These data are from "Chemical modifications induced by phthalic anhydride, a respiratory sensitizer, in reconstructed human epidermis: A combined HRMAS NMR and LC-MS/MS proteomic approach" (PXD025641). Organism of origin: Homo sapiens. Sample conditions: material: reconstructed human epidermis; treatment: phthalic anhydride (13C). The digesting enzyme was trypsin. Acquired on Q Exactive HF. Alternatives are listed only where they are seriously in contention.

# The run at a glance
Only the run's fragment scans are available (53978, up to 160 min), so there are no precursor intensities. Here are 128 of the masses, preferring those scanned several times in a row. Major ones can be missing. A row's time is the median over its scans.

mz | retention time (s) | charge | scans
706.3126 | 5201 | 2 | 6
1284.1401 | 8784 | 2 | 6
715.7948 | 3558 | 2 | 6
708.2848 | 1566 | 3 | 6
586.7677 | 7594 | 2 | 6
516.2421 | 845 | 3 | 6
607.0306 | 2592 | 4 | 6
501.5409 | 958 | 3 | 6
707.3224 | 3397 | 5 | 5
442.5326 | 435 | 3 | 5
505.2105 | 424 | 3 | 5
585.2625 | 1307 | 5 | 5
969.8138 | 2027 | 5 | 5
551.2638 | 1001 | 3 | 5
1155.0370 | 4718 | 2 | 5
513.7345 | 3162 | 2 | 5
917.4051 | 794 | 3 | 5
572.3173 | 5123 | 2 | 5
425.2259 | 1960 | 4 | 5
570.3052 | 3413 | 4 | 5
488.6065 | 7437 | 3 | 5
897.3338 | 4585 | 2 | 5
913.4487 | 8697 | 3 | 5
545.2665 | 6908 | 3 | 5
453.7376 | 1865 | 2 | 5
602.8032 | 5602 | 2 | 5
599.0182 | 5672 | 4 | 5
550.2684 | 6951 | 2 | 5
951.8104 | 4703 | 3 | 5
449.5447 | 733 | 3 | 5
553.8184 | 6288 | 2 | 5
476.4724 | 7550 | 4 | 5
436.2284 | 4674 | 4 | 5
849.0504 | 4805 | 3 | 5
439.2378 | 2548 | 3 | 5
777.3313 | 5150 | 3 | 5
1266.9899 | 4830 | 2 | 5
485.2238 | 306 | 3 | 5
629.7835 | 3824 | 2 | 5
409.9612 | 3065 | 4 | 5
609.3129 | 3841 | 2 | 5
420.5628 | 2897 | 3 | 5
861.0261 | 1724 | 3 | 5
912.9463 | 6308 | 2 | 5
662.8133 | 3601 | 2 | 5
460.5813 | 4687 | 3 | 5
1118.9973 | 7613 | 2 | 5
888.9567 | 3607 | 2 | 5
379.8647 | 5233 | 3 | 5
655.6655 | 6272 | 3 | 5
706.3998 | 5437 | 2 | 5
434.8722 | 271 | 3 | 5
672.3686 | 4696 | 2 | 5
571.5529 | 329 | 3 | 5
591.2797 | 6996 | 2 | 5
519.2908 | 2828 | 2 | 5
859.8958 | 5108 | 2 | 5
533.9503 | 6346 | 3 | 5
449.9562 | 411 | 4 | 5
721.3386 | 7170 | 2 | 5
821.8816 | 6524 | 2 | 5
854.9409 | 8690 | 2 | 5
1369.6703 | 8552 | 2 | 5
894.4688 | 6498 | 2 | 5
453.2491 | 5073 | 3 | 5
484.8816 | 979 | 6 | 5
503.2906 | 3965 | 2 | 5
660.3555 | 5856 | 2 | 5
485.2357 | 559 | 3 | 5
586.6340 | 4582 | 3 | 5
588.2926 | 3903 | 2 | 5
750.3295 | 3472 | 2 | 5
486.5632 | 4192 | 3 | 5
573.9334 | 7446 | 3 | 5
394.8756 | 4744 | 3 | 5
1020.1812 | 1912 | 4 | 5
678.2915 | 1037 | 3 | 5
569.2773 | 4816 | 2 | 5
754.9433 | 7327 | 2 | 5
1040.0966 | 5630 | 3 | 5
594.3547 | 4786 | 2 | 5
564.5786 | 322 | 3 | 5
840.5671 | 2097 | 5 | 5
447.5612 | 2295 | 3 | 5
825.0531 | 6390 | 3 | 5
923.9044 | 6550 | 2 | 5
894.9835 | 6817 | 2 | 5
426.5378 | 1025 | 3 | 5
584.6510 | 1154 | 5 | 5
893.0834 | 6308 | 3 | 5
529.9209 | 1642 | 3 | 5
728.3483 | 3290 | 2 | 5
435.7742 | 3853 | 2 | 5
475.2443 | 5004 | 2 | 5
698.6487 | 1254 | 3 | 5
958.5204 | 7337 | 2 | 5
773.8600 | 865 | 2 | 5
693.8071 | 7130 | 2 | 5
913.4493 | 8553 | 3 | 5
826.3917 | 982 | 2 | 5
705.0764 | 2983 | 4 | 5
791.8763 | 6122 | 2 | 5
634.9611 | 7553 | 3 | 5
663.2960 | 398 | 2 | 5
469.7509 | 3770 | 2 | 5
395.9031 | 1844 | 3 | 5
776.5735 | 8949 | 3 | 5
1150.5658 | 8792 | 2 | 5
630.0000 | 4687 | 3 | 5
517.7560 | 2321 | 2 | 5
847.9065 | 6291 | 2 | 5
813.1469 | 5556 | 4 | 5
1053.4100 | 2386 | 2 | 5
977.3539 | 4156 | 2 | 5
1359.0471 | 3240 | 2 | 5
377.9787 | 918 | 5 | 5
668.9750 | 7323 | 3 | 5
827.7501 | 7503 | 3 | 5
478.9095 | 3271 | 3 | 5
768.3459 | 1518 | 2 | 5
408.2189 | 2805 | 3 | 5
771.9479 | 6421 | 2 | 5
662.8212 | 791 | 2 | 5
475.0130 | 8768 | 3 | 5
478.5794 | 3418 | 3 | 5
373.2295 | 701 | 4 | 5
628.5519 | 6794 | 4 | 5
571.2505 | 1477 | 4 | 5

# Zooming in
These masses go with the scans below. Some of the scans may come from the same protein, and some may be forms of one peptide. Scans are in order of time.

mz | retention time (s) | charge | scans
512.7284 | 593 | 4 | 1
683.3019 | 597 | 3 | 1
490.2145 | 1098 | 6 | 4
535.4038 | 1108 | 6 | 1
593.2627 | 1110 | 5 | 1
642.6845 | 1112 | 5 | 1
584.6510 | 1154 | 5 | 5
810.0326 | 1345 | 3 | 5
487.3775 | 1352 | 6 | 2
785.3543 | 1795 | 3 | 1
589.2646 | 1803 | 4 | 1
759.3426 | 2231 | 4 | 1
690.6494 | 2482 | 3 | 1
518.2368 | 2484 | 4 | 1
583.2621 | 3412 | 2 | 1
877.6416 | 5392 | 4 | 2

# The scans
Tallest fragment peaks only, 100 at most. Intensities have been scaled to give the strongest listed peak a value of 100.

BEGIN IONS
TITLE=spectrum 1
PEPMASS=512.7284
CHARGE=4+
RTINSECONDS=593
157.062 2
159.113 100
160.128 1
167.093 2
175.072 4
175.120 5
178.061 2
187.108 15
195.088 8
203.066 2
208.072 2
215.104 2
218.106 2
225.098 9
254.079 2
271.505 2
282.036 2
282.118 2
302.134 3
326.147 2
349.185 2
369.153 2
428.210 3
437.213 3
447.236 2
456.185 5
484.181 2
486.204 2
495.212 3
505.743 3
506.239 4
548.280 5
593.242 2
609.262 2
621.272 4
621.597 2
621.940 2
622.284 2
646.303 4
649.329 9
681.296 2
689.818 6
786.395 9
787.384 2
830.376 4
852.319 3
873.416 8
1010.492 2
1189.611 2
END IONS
Suggested sequence: SVDSSGHSGSHHSHTTSQGR (0.99)
Source protein: Filaggrin (FLG, P20930)
Annotation: 175.12 is y(1) | 447.24 is y(4) | 548.28 is y(5) | 649.33 is y(6) | 786.40 is y(7) | 873.42 is y(8) | 437.21 is y(8)^2 | 1010.49 is y(9) | 505.74 is y(9)^2 | 646.30 is y(12)^2 | 689.82 is y(13)^2 | 830.38 is y(16)^2 | 621.27 is y(18)^3 | 187.11 is b(2) | 302.13 is b(3) | 428.21 is y(8)-H2O^2 | 681.30 is y(13)-NH3^2 | 159.11 is a(2) | 157.06 is internal SS-H2O | 167.09 is internal GH-CO | 175.07 is internal SS | 195.09 is internal GH | 203.07 is internal DS | 215.10 is internal VD | 225.10 is internal HS | 282.12 is internal SGH | 326.15 is internal SHT | 369.15 is internal SSGH

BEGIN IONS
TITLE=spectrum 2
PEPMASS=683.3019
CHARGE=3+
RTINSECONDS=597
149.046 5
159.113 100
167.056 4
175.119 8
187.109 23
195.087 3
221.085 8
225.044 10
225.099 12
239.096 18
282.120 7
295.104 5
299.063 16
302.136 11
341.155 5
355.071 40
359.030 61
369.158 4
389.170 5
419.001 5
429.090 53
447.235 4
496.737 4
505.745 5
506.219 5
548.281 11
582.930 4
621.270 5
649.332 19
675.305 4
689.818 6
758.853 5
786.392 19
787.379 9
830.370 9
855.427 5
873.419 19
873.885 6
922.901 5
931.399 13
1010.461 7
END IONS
Same neutral mass as scan 1, in a different charge state and at about the same time. Shared peaks include scan 1's y(5), y(6), y(7), y(8), y(9)^2, y(13)^2, y(16)^2 and y(18)^3.
Suggested sequence: SVDSSGHSGSHHSHTTSQGR (0.99)
Source protein: Filaggrin (FLG, P20930)
Annotation: 175.12 is y(1) | 447.24 is y(4) | 548.28 is y(5) | 649.33 is y(6) | 786.39 is y(7) | 873.42 is y(8) | 505.75 is y(9)^2 | 689.82 is y(13)^2 | 830.37 is y(16)^2 | 873.89 is y(17)^2 | 582.93 is y(17)^3 | 931.40 is y(18)^2 | 621.27 is y(18)^3 | 187.11 is b(2) | 302.14 is b(3) | 389.17 is b(4) | 496.74 is y(9)-H2O^2 | 922.90 is y(18)-NH3^2 | 159.11 is a(2) | 195.09 is internal GH | 225.10 is internal HS | 282.12 is internal SGH

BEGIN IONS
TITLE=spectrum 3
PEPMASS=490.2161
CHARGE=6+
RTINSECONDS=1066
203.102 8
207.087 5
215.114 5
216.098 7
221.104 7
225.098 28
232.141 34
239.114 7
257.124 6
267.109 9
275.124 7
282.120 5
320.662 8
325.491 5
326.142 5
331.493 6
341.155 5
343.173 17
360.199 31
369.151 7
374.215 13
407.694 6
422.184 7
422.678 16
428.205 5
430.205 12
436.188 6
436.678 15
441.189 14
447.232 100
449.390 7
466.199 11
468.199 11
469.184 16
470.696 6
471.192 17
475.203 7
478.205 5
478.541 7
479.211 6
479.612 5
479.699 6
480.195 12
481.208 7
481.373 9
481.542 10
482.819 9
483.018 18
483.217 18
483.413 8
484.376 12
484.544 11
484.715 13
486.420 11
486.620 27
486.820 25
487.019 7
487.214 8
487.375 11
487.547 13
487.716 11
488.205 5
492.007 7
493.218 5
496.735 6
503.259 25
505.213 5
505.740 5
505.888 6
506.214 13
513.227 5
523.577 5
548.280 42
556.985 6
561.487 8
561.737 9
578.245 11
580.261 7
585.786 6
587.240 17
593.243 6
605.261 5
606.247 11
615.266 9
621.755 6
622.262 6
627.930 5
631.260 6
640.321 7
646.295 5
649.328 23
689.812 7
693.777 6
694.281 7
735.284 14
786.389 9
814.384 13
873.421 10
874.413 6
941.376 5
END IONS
Compared with scan 1, the neutral mass is about 888.37 Da heavier. Shared peaks include scan 1's y(4), y(5), y(6), y(7), y(8), y(9)^2, y(12)^2 and y(13)^2.
Suggested sequence: QGYHHEHSVDSSGHSGSHHSHTTSQGR (0.90)
Source protein: Filaggrin (FLG, P20930)
Annotation: 232.14 is y(2) | 360.20 is y(3) | 447.23 is y(4) | 548.28 is y(5) | 649.33 is y(6) | 786.39 is y(7) | 873.42 is y(8) | 505.74 is y(9)^2 | 646.30 is y(12)^2 | 689.81 is y(13)^2 | 326.14 is b(8)^3 | 215.11 is y(2)-NH3 | 343.17 is y(3)-NH3 | 430.21 is y(4)-NH3 | 428.21 is y(8)-H2O^2 | 496.74 is y(9)-H2O^2 | 468.20 is b(4)-H2O | 469.18 is b(4)-NH3 | 605.26 is b(5)-H2O | 606.25 is b(5)-NH3 | 735.28 is b(6)-NH3 | 436.19 is b(7)-H2O^2 | 436.68 is b(7)-NH3^2 | 479.70 is b(8)-H2O^2 | 480.20 is b(8)-NH3^2 | 587.24 is b(10)-NH3^2 | 487.21 is p-H2O^6 | 487.38 is p-NH3^6 | 203.10 is internal TT | 207.09 is internal HS-H2O | 221.10 is internal HT-H2O | 225.10 is internal HS | 239.11 is internal HT | 267.11 is internal HE | 275.12 is internal HH | 282.12 is internal SGH | 369.15 is internal SSGH
Probably co-isolated: QSGTHHTESSSHGQAVSSHEQAR (5+, m/z 489.82): 216.10 is b(2) | 374.22 is y(3) | 503.26 is y(4) | 640.32 is y(5) | 814.38 is y(7)

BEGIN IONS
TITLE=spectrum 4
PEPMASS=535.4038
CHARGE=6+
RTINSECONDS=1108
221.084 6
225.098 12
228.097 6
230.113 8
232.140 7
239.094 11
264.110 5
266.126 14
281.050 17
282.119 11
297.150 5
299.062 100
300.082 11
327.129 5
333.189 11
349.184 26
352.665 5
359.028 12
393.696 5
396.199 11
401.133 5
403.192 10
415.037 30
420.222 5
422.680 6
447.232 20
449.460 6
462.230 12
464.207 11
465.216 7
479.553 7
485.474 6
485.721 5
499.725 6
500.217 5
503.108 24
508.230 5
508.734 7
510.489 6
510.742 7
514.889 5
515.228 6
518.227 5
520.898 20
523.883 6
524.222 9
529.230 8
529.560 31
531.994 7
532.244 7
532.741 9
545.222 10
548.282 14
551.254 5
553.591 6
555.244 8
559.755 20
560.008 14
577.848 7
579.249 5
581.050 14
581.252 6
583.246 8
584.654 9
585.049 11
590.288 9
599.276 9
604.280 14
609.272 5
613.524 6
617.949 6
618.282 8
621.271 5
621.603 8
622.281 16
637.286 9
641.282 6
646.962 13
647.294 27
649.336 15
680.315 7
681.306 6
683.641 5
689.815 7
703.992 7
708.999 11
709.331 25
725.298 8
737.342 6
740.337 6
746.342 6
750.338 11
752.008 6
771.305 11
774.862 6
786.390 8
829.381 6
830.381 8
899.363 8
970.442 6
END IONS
Suggested sequence: GGRQGYHHEHSVDSSGHSGSHHSHTTSQGR selected as M+1 (0.50) / GGRQ[Deamidated]GYHHEHSVDSSGHSGSHHSHTTSQGR (0.40)
Either deamidation, or the instrument picked a heavier isotope.
Source protein: Filaggrin (FLG, P20930)
Annotation under the best match: 232.14 is y(2) | 447.23 is y(4) | 548.28 is y(5) | 649.34 is y(6) | 786.39 is y(7) | 393.70 is y(7)^2 | 689.82 is y(13)^2 | 830.38 is y(16)^2 | 621.27 is y(18)^3 | 266.13 is y(5)-NH3^2 | 609.27 is y(11)-NH3^2 | 637.29 is y(12)-H2O^2 | 681.31 is y(13)-NH3^2 | 532.24 is p-H2O^6 | 621.60 is y(18)^3 isotope

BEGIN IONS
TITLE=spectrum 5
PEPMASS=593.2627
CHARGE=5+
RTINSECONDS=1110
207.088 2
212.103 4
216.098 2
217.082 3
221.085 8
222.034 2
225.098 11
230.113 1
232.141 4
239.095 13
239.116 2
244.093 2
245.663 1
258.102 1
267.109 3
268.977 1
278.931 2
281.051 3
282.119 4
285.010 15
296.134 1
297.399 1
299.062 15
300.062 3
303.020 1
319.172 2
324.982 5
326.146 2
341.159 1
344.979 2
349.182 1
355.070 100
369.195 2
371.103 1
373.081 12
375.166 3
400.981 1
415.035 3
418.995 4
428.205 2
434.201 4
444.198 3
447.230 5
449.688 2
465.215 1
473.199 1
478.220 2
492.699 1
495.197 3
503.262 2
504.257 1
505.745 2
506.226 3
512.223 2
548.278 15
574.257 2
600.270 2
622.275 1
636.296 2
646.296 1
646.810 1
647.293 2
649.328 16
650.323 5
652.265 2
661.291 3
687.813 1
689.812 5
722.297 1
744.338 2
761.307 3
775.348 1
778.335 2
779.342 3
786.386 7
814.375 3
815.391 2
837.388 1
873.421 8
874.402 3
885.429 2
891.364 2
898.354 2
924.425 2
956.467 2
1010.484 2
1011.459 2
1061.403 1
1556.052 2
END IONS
Compared with scan 3, this peptide measures about 26.02 Da heavier. Recurring here: that scan's y(4), y(5), y(6), y(7), y(8), y(9)^2, y(12)^2 and y(13)^2.
Suggested sequence: [Delta:H(2)C(2)]-QGYHHEHSVDSSGHSGSHHSHTTSQGR (0.85)
Source protein: Filaggrin (FLG, P20930)
Annotation: 232.14 is y(2) | 447.23 is y(4) | 548.28 is y(5) | 649.33 is y(6) | 786.39 is y(7) | 873.42 is y(8) | 1010.48 is y(9) | 505.75 is y(9)^2 | 646.30 is y(12)^2 | 689.81 is y(13)^2 | 212.10 is b(2) | 375.17 is b(3) | 512.22 is b(4) | 778.34 is b(6) | 652.27 is b(11)^2 | 428.21 is y(8)-H2O^2 | 495.20 is b(4)-NH3 | 761.31 is b(6)-NH3 | 898.35 is b(7)-NH3 | 449.69 is b(7)-NH3^2 | 492.70 is b(8)-H2O^2 | 282.12 is internal SGH | 326.15 is internal SHT

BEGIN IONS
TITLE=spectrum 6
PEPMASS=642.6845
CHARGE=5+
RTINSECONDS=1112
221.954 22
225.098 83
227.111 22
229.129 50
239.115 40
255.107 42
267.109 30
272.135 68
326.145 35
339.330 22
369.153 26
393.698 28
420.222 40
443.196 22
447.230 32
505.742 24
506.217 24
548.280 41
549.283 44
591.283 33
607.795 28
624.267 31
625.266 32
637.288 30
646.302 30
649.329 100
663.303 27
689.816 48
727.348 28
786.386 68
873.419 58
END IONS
Suggested sequence: GGRQ[Deamidated]GYHHEHSVDSSGHSGSHHSHTTSQGR selected as M+2 (0.65) / GGRQGYHHEHSVDSSGHSGSHHSHTTSQGR selected as M+3 (0.25)
Either deamidation, or the instrument picked a heavier isotope.
Source protein: Filaggrin (FLG, P20930)
Annotation under the best match: 447.23 is y(4) | 548.28 is y(5) | 649.33 is y(6) | 786.39 is y(7) | 393.70 is y(7)^2 | 873.42 is y(8) | 505.74 is y(9)^2 | 646.30 is y(12)^2 | 689.82 is y(13)^2 | 624.27 is b(11)^2 | 637.29 is y(12)-H2O^2 | 225.10 is internal HS | 239.12 is internal HT | 267.11 is internal HE | 326.15 is internal SHT | 369.15 is internal SSGH | 549.28 is y(5) isotope

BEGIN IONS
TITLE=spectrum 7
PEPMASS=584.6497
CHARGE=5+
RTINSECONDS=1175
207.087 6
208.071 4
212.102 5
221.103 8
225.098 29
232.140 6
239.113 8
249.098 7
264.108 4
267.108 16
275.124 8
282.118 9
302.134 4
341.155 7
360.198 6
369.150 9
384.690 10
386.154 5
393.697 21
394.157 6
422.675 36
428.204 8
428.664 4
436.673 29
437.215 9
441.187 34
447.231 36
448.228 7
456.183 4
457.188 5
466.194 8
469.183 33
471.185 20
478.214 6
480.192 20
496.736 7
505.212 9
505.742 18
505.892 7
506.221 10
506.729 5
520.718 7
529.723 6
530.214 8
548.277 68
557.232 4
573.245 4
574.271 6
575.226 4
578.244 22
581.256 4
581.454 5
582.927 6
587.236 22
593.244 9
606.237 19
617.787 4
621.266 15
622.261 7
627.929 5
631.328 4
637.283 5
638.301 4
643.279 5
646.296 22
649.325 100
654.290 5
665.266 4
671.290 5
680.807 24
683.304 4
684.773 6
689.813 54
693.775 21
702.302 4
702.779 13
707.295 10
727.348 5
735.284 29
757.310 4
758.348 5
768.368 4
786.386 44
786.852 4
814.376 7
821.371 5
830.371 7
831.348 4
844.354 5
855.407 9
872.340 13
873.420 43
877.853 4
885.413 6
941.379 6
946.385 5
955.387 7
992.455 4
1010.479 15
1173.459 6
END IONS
Compared with scan 3, this peptide measures about 17.04 Da lighter. Recurring here: scan 3's y(4), y(5), y(6), y(7), y(8), y(9)^2, y(12)^2 and y(13)^2.
Suggested sequence: [Gln->pyro-Glu]-QGYHHEHSVDSSGHSGSHHSHTTSQGR (0.99)
Source protein: Filaggrin (FLG, P20930)
Annotation: 232.14 is y(2) | 360.20 is y(3) | 447.23 is y(4) | 548.28 is y(5) | 649.33 is y(6) | 786.39 is y(7) | 393.70 is y(7)^2 | 873.42 is y(8) | 437.22 is y(8)^2 | 1010.48 is y(9) | 505.74 is y(9)^2 | 574.27 is y(10)^2 | 617.79 is y(11)^2 | 646.30 is y(12)^2 | 689.81 is y(13)^2 | 758.35 is y(14)^2 | 505.89 is y(14)^3 | 786.85 is y(15)^2 | 830.37 is y(16)^2 | 582.93 is y(17)^3 | 621.27 is y(18)^3 | 654.29 is y(19)^3 | 683.30 is y(20)^3 | 469.18 is b(4) | 606.24 is b(5) | 735.28 is b(6) | 872.34 is b(7) | 436.67 is b(7)^2 | 480.19 is b(8)^2 | 529.72 is b(9)^2 | 1173.46 is b(10) | 587.24 is b(10)^2 | 702.78 is b(13)^2 | 955.39 is b(18)^2 | 768.37 is y(7)-H2O | 384.69 is y(7)-H2O^2 | 855.41 is y(8)-H2O | 428.20 is y(8)-H2O^2 | 992.46 is y(9)-H2O | 496.74 is y(9)-H2O^2 | 637.28 is y(12)-H2O^2 | 680.81 is y(13)-H2O^2 | 821.37 is y(16)-H2O^2 | 471.19 is b(8)-H2O^2 | 520.72 is b(9)-H2O^2 | 665.27 is b(12)-H2O^2 | 693.78 is b(13)-H2O^2 | 877.85 is b(17)-H2O^2 | 946.39 is b(18)-H2O^2 | 441.19 is a(4) | 578.24 is a(5) | 207.09 is internal HS-H2O | 221.10 is internal HT-H2O | 225.10 is internal HS | 239.11 is internal HT | 249.10 is internal HE-H2O | 264.11 is internal SGH-H2O | 267.11 is internal HE | 275.12 is internal HH | 282.12 is internal SGH | 302.13 is internal SVD | 369.15 is internal SSGH

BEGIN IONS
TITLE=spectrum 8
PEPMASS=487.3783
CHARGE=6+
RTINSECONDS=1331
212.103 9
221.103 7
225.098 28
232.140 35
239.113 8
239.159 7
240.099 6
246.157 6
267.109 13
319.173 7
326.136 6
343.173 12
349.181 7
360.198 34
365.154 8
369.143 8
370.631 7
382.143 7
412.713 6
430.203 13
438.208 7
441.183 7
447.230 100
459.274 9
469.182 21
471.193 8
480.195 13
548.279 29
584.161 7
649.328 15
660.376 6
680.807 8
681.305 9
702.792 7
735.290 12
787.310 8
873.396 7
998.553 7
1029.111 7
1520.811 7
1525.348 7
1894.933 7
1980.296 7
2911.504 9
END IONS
Same neutral mass as scan 7, at another charge, but 3 min later. Recurring here: that scan's b(6), b(8)^2, b(13)^2, y(2), y(3), y(4), y(5) and y(6).
Suggested sequence: [Gln->pyro-Glu]-QGYHHEHSVDSSGHSGSHHSHTTSQGR (0.90)
Source protein: Filaggrin (FLG, P20930)
Annotation: 232.14 is y(2) | 360.20 is y(3) | 447.23 is y(4) | 548.28 is y(5) | 649.33 is y(6) | 469.18 is b(4) | 735.29 is b(6) | 480.20 is b(8)^2 | 702.79 is b(13)^2 | 343.17 is y(3)-NH3 | 430.20 is y(4)-NH3 | 680.81 is y(13)-H2O^2 | 681.31 is y(13)-NH3^2 | 471.19 is b(8)-H2O^2 | 221.10 is internal HT-H2O | 225.10 is internal HS | 239.11 is internal HT | 267.11 is internal HE

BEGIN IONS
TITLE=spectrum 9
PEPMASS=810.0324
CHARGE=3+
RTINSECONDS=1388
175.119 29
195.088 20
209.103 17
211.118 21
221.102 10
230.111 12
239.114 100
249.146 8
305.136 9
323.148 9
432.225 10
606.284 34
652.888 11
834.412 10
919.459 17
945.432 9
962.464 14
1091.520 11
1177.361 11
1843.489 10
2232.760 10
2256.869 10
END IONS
Suggested sequence: HTQTSSGGQAASSHEQAR[Deamidated]SSAGER (0.40)
Source protein: Filaggrin (FLG, P20930), if the peptide is right
Annotation: 175.12 is y(1) | 432.23 is y(4) | 606.28 is y(6) | 834.41 is y(8) | 962.46 is y(9) | 1091.52 is y(10) | 239.11 is b(2) | 945.43 is y(9)-NH3 | 221.10 is b(2)-H2O | 211.12 is a(2)

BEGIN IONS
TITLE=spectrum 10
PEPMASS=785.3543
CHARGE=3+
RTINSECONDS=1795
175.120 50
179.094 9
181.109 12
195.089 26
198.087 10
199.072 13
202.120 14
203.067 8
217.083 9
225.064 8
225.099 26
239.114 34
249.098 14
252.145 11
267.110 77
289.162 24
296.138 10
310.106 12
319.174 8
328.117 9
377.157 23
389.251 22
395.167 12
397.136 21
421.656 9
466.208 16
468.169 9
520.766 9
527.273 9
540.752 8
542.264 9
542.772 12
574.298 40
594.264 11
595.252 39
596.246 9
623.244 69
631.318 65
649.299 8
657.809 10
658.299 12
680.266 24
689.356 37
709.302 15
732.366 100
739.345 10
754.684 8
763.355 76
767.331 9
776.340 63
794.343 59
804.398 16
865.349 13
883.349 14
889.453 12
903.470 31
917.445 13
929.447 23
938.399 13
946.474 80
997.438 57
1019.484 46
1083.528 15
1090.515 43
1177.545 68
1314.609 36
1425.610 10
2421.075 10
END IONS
Suggested sequence: HEQAQDSSRHSASQDGQDTIR selected as M+1 (0.99)
Source protein: Filaggrin (FLG, P20930)
Annotation: 175.12 is y(1) | 389.25 is y(3) | 689.36 is y(6) | 804.40 is y(7) | 1019.48 is y(9) | 1090.52 is y(10) | 1177.55 is y(11) | 1314.61 is y(12) | 657.81 is y(12)^2 | 267.11 is b(2) | 395.17 is b(3) | 198.09 is b(3)^2 | 466.21 is b(4) | 594.26 is b(5) | 709.30 is b(6) | 883.35 is b(8) | 649.30 is y(12)-NH3^2 | 249.10 is b(2)-H2O | 377.16 is b(3)-H2O | 865.35 is b(8)-H2O | 239.11 is a(2) | 296.14 is internal HSA

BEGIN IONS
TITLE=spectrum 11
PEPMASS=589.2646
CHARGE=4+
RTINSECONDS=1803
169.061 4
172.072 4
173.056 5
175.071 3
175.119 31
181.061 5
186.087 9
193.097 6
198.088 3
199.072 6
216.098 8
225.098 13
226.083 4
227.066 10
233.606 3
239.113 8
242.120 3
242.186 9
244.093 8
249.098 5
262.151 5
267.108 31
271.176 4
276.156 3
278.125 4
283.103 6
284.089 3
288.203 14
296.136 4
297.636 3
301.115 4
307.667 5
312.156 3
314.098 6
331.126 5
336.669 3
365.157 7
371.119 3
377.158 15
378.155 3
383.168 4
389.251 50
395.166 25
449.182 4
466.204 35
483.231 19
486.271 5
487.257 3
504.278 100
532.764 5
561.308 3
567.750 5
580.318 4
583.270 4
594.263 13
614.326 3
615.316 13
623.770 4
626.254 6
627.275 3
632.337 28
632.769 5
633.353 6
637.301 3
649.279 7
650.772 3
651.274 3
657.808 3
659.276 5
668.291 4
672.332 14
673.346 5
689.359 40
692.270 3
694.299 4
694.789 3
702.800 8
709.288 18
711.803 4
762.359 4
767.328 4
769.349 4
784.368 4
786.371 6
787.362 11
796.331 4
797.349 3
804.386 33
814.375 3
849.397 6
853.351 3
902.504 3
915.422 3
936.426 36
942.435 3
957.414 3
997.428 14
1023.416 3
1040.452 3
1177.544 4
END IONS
Suggested sequence: HEQAQDSSR[Deamidated]HSASQDGQDTIR (0.90)
Source protein: Filaggrin (FLG, P20930)
Annotation: 175.12 is y(1) | 288.20 is y(2) | 389.25 is y(3) | 504.28 is y(4) | 632.34 is y(5) | 689.36 is y(6) | 804.39 is y(7) | 1177.54 is y(11) | 657.81 is y(12)^2 | 267.11 is b(2) | 395.17 is b(3) | 198.09 is b(3)^2 | 466.20 is b(4) | 233.61 is b(4)^2 | 594.26 is b(5) | 297.64 is b(5)^2 | 709.29 is b(6) | 632.77 is b(11)^2 | 668.29 is b(12)^2 | 711.80 is b(13)^2 | 271.18 is y(2)-NH3 | 486.27 is y(4)-H2O | 614.33 is y(5)-H2O | 615.32 is y(5)-NH3 | 307.67 is y(5)-H2O^2 | 672.33 is y(6)-NH3 | 336.67 is y(6)-NH3^2 | 786.37 is y(7)-H2O | 787.36 is y(7)-NH3 | 915.42 is y(8)-NH3 | 814.38 is y(15)-H2O^2 | 249.10 is b(2)-H2O | 377.16 is b(3)-H2O | 449.18 is b(4)-NH3 | 692.27 is b(6)-NH3 | 1023.42 is b(9)-NH3 | 623.77 is b(11)-H2O^2 | 659.28 is b(12)-H2O^2 | 702.80 is b(13)-H2O^2 | 853.35 is b(16)-NH3^2 | 239.11 is a(2) | 173.06 is internal DG | 175.07 is internal SS | 186.09 is internal GQ | 216.10 is internal SQ | 225.10 is internal HS | 244.09 is internal QD | 278.13 is internal HSA-H2O | 296.14 is internal HSA | 301.12 is internal QDG | 331.13 is internal QDS | 383.17 is internal HSAS

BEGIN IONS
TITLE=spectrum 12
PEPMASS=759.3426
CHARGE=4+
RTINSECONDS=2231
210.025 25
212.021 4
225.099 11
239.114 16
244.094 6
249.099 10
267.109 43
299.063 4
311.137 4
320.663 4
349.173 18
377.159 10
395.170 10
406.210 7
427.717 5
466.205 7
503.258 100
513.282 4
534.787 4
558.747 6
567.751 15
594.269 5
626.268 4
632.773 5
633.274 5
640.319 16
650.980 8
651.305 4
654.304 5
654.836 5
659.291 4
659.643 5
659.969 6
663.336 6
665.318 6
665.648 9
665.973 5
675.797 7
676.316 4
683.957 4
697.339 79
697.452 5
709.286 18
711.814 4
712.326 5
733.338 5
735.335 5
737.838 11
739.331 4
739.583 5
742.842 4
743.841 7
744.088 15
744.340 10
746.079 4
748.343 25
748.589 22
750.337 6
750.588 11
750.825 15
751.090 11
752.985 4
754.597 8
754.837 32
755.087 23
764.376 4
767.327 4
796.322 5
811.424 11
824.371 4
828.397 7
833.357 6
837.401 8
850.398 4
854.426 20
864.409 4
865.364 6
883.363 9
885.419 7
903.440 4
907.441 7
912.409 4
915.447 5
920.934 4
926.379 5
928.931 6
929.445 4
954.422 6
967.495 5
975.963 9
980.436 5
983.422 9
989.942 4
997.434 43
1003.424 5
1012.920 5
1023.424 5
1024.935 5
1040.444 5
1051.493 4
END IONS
Suggested sequence: HEQAQDSSRHSASQ[Deamidated]DGQDTIRGHPGSSR selected as M+2 (0.60) / HEQAQDSSRHSASQDGQ[Deamidated]DTIRGHPGSSR selected as M+2 (0.25)
Source protein: Filaggrin (FLG, P20930)
Annotation under the best match: 406.21 is y(4) | 503.26 is y(5) | 640.32 is y(6) | 320.66 is y(6)^2 | 697.34 is y(7) | 349.17 is y(7)^2 | 885.42 is y(17)^2 | 928.93 is y(18)^2 | 665.32 is y(19)^3 | 267.11 is b(2) | 395.17 is b(3) | 466.21 is b(4) | 594.27 is b(5) | 709.29 is b(6) | 796.32 is b(7) | 883.36 is b(8) | 833.36 is b(15)^2 | 733.34 is y(14)-NH3^2 | 249.10 is b(2)-H2O | 377.16 is b(3)-H2O | 659.29 is b(12)-NH3^2 | 767.33 is b(14)-NH3^2 | 1024.94 is b(19)-H2O^2 | 239.11 is a(2) | 754.60 is p-NH3^4 | 225.10 is internal HS | 244.09 is internal QD | 665.65 is y(19)^3 isotope

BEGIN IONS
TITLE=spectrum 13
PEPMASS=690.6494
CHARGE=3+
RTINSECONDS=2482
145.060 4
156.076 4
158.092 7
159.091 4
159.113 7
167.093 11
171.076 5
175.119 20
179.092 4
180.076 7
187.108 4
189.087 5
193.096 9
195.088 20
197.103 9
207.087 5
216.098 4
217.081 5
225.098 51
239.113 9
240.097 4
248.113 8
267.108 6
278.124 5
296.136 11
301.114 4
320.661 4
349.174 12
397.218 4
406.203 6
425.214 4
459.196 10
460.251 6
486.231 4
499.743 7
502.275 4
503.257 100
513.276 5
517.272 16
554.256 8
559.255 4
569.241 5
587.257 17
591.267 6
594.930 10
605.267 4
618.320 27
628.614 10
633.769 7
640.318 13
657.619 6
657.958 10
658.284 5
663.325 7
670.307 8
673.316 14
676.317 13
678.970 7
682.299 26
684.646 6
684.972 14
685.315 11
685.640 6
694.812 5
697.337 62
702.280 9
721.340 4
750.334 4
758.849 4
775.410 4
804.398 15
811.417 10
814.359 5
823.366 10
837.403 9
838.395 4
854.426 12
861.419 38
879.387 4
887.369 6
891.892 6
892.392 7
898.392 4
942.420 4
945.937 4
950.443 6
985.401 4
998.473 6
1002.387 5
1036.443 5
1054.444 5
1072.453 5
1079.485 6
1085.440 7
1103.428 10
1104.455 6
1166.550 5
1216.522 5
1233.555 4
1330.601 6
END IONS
Suggested sequence: VSTHEQSESSHGWTGPSTR (0.99)
Source protein: Filaggrin (FLG, P20930)
Annotation: 175.12 is y(1) | 460.25 is y(4) | 517.27 is y(5) | 618.32 is y(6) | 804.40 is y(7) | 861.42 is y(8) | 998.47 is y(9) | 499.74 is y(9)^2 | 694.81 is y(13)^2 | 758.85 is y(14)^2 | 823.37 is y(15)^2 | 891.89 is y(16)^2 | 594.93 is y(16)^3 | 942.42 is y(17)^2 | 628.61 is y(17)^3 | 657.62 is y(18)^3 | 187.11 is b(2) | 425.21 is b(4) | 554.26 is b(5) | 898.39 is b(8) | 1072.45 is b(10) | 633.77 is b(12)^2 | 158.09 is y(1)-NH3 | 750.33 is y(14)-NH3^2 | 814.36 is y(15)-H2O^2 | 1054.44 is b(10)-H2O | 159.11 is a(2) | 397.22 is a(4) | 684.65 is p-H2O^3 | 684.97 is p-NH3^3 | 159.09 is imm W | 657.96 is y(18)^3 isotope | 892.39 is y(16)^2 isotope

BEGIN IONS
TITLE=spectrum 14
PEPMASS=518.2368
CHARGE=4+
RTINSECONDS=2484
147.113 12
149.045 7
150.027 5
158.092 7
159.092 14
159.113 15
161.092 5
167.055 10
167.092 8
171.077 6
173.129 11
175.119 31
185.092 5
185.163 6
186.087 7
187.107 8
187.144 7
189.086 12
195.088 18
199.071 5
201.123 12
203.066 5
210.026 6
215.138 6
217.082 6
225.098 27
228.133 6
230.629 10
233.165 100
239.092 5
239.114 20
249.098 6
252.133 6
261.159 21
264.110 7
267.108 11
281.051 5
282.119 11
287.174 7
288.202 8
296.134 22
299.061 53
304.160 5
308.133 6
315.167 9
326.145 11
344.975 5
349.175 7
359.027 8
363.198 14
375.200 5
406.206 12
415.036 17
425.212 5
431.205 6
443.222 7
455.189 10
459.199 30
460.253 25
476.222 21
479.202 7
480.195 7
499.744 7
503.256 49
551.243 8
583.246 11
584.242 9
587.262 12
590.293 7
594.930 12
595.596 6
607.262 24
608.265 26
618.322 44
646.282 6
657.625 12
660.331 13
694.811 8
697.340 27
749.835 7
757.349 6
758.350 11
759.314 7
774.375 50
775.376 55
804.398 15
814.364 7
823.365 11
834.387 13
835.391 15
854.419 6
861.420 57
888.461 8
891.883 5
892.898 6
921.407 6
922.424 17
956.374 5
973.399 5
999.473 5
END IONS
Same neutral mass as scan 13, at another charge and at about the same time. The peaks in common include that scan's y(7), y(8), y(9)^2, y(13)^2, y(15)^2, y(16)^2, y(16)^3 and y(18)^3.
Suggested sequence: VSTHEQSESSHGWTGPSTR (0.99)
Source protein: Filaggrin (FLG, P20930)
Annotation: 175.12 is y(1) | 363.20 is y(3) | 460.25 is y(4) | 230.63 is y(4)^2 | 618.32 is y(6) | 804.40 is y(7) | 861.42 is y(8) | 499.74 is y(9)^2 | 694.81 is y(13)^2 | 823.37 is y(15)^2 | 891.88 is y(16)^2 | 594.93 is y(16)^3 | 657.63 is y(18)^3 | 187.11 is b(2) | 425.21 is b(4) | 158.09 is y(1)-NH3 | 443.22 is y(4)-NH3 | 749.84 is y(14)-H2O^2 | 814.36 is y(15)-H2O^2 | 159.11 is a(2) | 264.11 is internal SHG-H2O | 282.12 is internal SHG | 308.13 is internal STH-H2O | 326.15 is internal STH | 455.19 is internal STHE | 159.09 is imm W

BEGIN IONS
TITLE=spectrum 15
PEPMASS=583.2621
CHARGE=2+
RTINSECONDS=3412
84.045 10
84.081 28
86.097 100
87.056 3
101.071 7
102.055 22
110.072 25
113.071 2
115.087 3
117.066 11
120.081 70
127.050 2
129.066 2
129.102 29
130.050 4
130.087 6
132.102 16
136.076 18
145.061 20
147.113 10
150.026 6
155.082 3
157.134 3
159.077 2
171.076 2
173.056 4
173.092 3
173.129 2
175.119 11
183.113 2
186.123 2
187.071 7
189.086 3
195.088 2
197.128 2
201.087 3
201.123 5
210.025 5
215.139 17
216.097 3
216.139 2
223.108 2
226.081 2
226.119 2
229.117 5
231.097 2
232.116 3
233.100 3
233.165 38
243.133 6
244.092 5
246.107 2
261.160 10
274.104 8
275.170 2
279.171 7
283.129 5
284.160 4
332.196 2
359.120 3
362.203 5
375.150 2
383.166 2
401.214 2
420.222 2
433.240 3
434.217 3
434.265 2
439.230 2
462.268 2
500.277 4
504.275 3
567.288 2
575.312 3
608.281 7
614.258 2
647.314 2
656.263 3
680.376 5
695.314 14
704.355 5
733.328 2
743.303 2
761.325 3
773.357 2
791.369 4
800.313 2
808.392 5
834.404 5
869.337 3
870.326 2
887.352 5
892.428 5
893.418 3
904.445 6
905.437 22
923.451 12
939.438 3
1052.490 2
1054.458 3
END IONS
Suggested sequence: SGETSGHSGSFL (0.95)
Source protein: Filaggrin (FLG, P20930)
Annotation: 132.10 is y(1) | 279.17 is y(2) | 647.31 is y(6) | 791.37 is y(8) | 892.43 is y(9) | 145.06 is b(2) | 274.10 is b(3) | 375.15 is b(4) | 656.26 is b(7) | 743.30 is b(8) | 800.31 is b(9) | 887.35 is b(10) | 261.16 is y(2)-H2O | 773.36 is y(8)-H2O | 127.05 is b(2)-H2O | 869.34 is b(10)-H2O | 117.07 is a(2) | 246.11 is a(3) | 383.17 is internal TSGH | 84.05 is imm E-H2O | 86.10 is imm L/I | 102.06 is imm E | 110.07 is imm H | 120.08 is imm F

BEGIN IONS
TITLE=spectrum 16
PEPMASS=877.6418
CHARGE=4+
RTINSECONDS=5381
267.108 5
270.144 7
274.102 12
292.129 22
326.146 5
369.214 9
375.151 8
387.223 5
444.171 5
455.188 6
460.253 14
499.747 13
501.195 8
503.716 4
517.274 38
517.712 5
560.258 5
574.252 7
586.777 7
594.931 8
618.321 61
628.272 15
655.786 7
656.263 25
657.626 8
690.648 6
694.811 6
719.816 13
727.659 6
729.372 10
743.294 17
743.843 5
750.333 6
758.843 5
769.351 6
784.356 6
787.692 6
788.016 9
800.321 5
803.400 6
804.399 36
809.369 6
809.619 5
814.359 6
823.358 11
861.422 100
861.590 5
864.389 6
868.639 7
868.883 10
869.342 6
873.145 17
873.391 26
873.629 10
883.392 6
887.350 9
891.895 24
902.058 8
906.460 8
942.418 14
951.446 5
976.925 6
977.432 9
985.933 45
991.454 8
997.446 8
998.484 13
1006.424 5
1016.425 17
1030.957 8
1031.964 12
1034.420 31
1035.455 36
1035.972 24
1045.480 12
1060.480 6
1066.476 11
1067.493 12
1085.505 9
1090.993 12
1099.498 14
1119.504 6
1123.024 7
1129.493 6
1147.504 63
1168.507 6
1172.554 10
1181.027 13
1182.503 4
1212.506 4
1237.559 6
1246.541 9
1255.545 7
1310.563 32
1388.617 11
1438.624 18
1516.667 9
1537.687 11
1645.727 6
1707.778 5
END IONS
Relative to scan 13, this peptide measures about 1437.61 Da heavier. Shared peaks include that scan's y(9)^2, y(13)^2, y(14)^2, y(15)^2, y(16)^2, y(16)^3, y(17)^2 and y(18)^3.
Suggested sequence: SGETSGHSGSFLYQVSTHEQSESSHGWTGPSTR (0.99)
Source protein: Filaggrin (FLG, P20930)
Annotation: 460.25 is y(4) | 517.27 is y(5) | 618.32 is y(6) | 804.40 is y(7) | 861.42 is y(8) | 998.48 is y(9) | 499.75 is y(9)^2 | 1085.51 is y(10) | 1172.55 is y(11) | 586.78 is y(11)^2 | 1388.62 is y(13) | 694.81 is y(13)^2 | 1516.67 is y(14) | 758.84 is y(14)^2 | 1645.73 is y(15) | 823.36 is y(15)^2 | 891.90 is y(16)^2 | 594.93 is y(16)^3 | 942.42 is y(17)^2 | 985.93 is y(18)^2 | 657.63 is y(18)^3 | 690.65 is y(19)^3 | 1099.50 is y(20)^2 | 1181.03 is y(21)^2 | 787.69 is y(21)^3 | 1237.56 is y(22)^2 | 809.37 is y(30)^4 | 274.10 is b(3) | 375.15 is b(4) | 656.26 is b(7) | 743.29 is b(8) | 800.32 is b(9) | 887.35 is b(10) | 1034.42 is b(11) | 517.71 is b(11)^2 | 1147.50 is b(12) | 574.25 is b(12)^2 | 1310.56 is b(13) | 655.79 is b(13)^2 | 1438.62 is b(14) | 719.82 is b(14)^2 | 1537.69 is b(15) | 769.35 is b(15)^2 | 1060.48 is b(20)^2 | 1168.51 is b(22)^2 | 1255.55 is b(24)^2 | 902.06 is b(26)^3 | 1067.49 is y(10)-H2O | 750.33 is y(14)-NH3^2 | 814.36 is y(15)-H2O^2 | 976.93 is y(18)-H2O^2 | 977.43 is y(18)-NH3^2 | 1090.99 is y(20)-NH3^2 | 501.20 is b(6)-H2O | 869.34 is b(10)-H2O | 1129.49 is b(12)-H2O | 1707.78 is b(17)-H2O | 1246.54 is b(24)-H2O^2 | 628.27 is a(7) | 1006.42 is a(11) | 1119.50 is a(12) | 873.15 is p-H2O^4 | 873.39 is p-NH3^4 | 267.11 is internal HE | 292.13 is internal YQ | 326.15 is internal STH | 455.19 is internal STHE | 809.62 is y(30)^4 isotope

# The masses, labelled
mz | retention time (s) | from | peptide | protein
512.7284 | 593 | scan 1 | SVDSSGHSGSHHSHTTSQGR | FLG
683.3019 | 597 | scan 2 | SVDSSGHSGSHHSHTTSQGR | FLG
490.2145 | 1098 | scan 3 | QGYHHEHSVDSSGHSGSHHSHTTSQGR | FLG
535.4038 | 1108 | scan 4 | GGRQGYHHEHSVDSSGHSGSHHSHTTSQGR selected as M+1 (uncertain) | FLG
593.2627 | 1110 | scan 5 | [Delta:H(2)C(2)]-QGYHHEHSVDSSGHSGSHHSHTTSQGR | FLG
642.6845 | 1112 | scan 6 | GGRQ[Deamidated]GYHHEHSVDSSGHSGSHHSHTTSQGR selected as M+2 (uncertain) | FLG
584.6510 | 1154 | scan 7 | [Gln->pyro-Glu]-QGYHHEHSVDSSGHSGSHHSHTTSQGR | FLG
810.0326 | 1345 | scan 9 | HTQTSSGGQAASSHEQAR[Deamidated]SSAGER (only a guess) | FLG, if the peptide is right
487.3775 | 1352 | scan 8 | [Gln->pyro-Glu]-QGYHHEHSVDSSGHSGSHHSHTTSQGR | FLG
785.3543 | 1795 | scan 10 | HEQAQDSSRHSASQDGQDTIR selected as M+1 | FLG
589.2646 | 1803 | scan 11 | HEQAQDSSR[Deamidated]HSASQDGQDTIR | FLG
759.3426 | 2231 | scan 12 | HEQAQDSSRHSASQ[Deamidated]DGQDTIRGHPGSSR selected as M+2 (uncertain) | FLG
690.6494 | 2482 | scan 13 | VSTHEQSESSHGWTGPSTR | FLG
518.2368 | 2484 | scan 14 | VSTHEQSESSHGWTGPSTR | FLG
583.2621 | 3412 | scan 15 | SGETSGHSGSFL | FLG
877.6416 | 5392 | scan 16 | SGETSGHSGSFLYQVSTHEQSESSHGWTGPSTR | FLG

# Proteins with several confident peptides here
- Scans 1, 2, 3, 4, 5, 6, 7, 8, 10, 11, 12, 13, 14, 15 and 16: 8 peptides of Filaggrin (FLG, P20930). These scans cover residues 2728-2760 and 2767-2824 of its 4061 residues. Scan 9 may belong here too.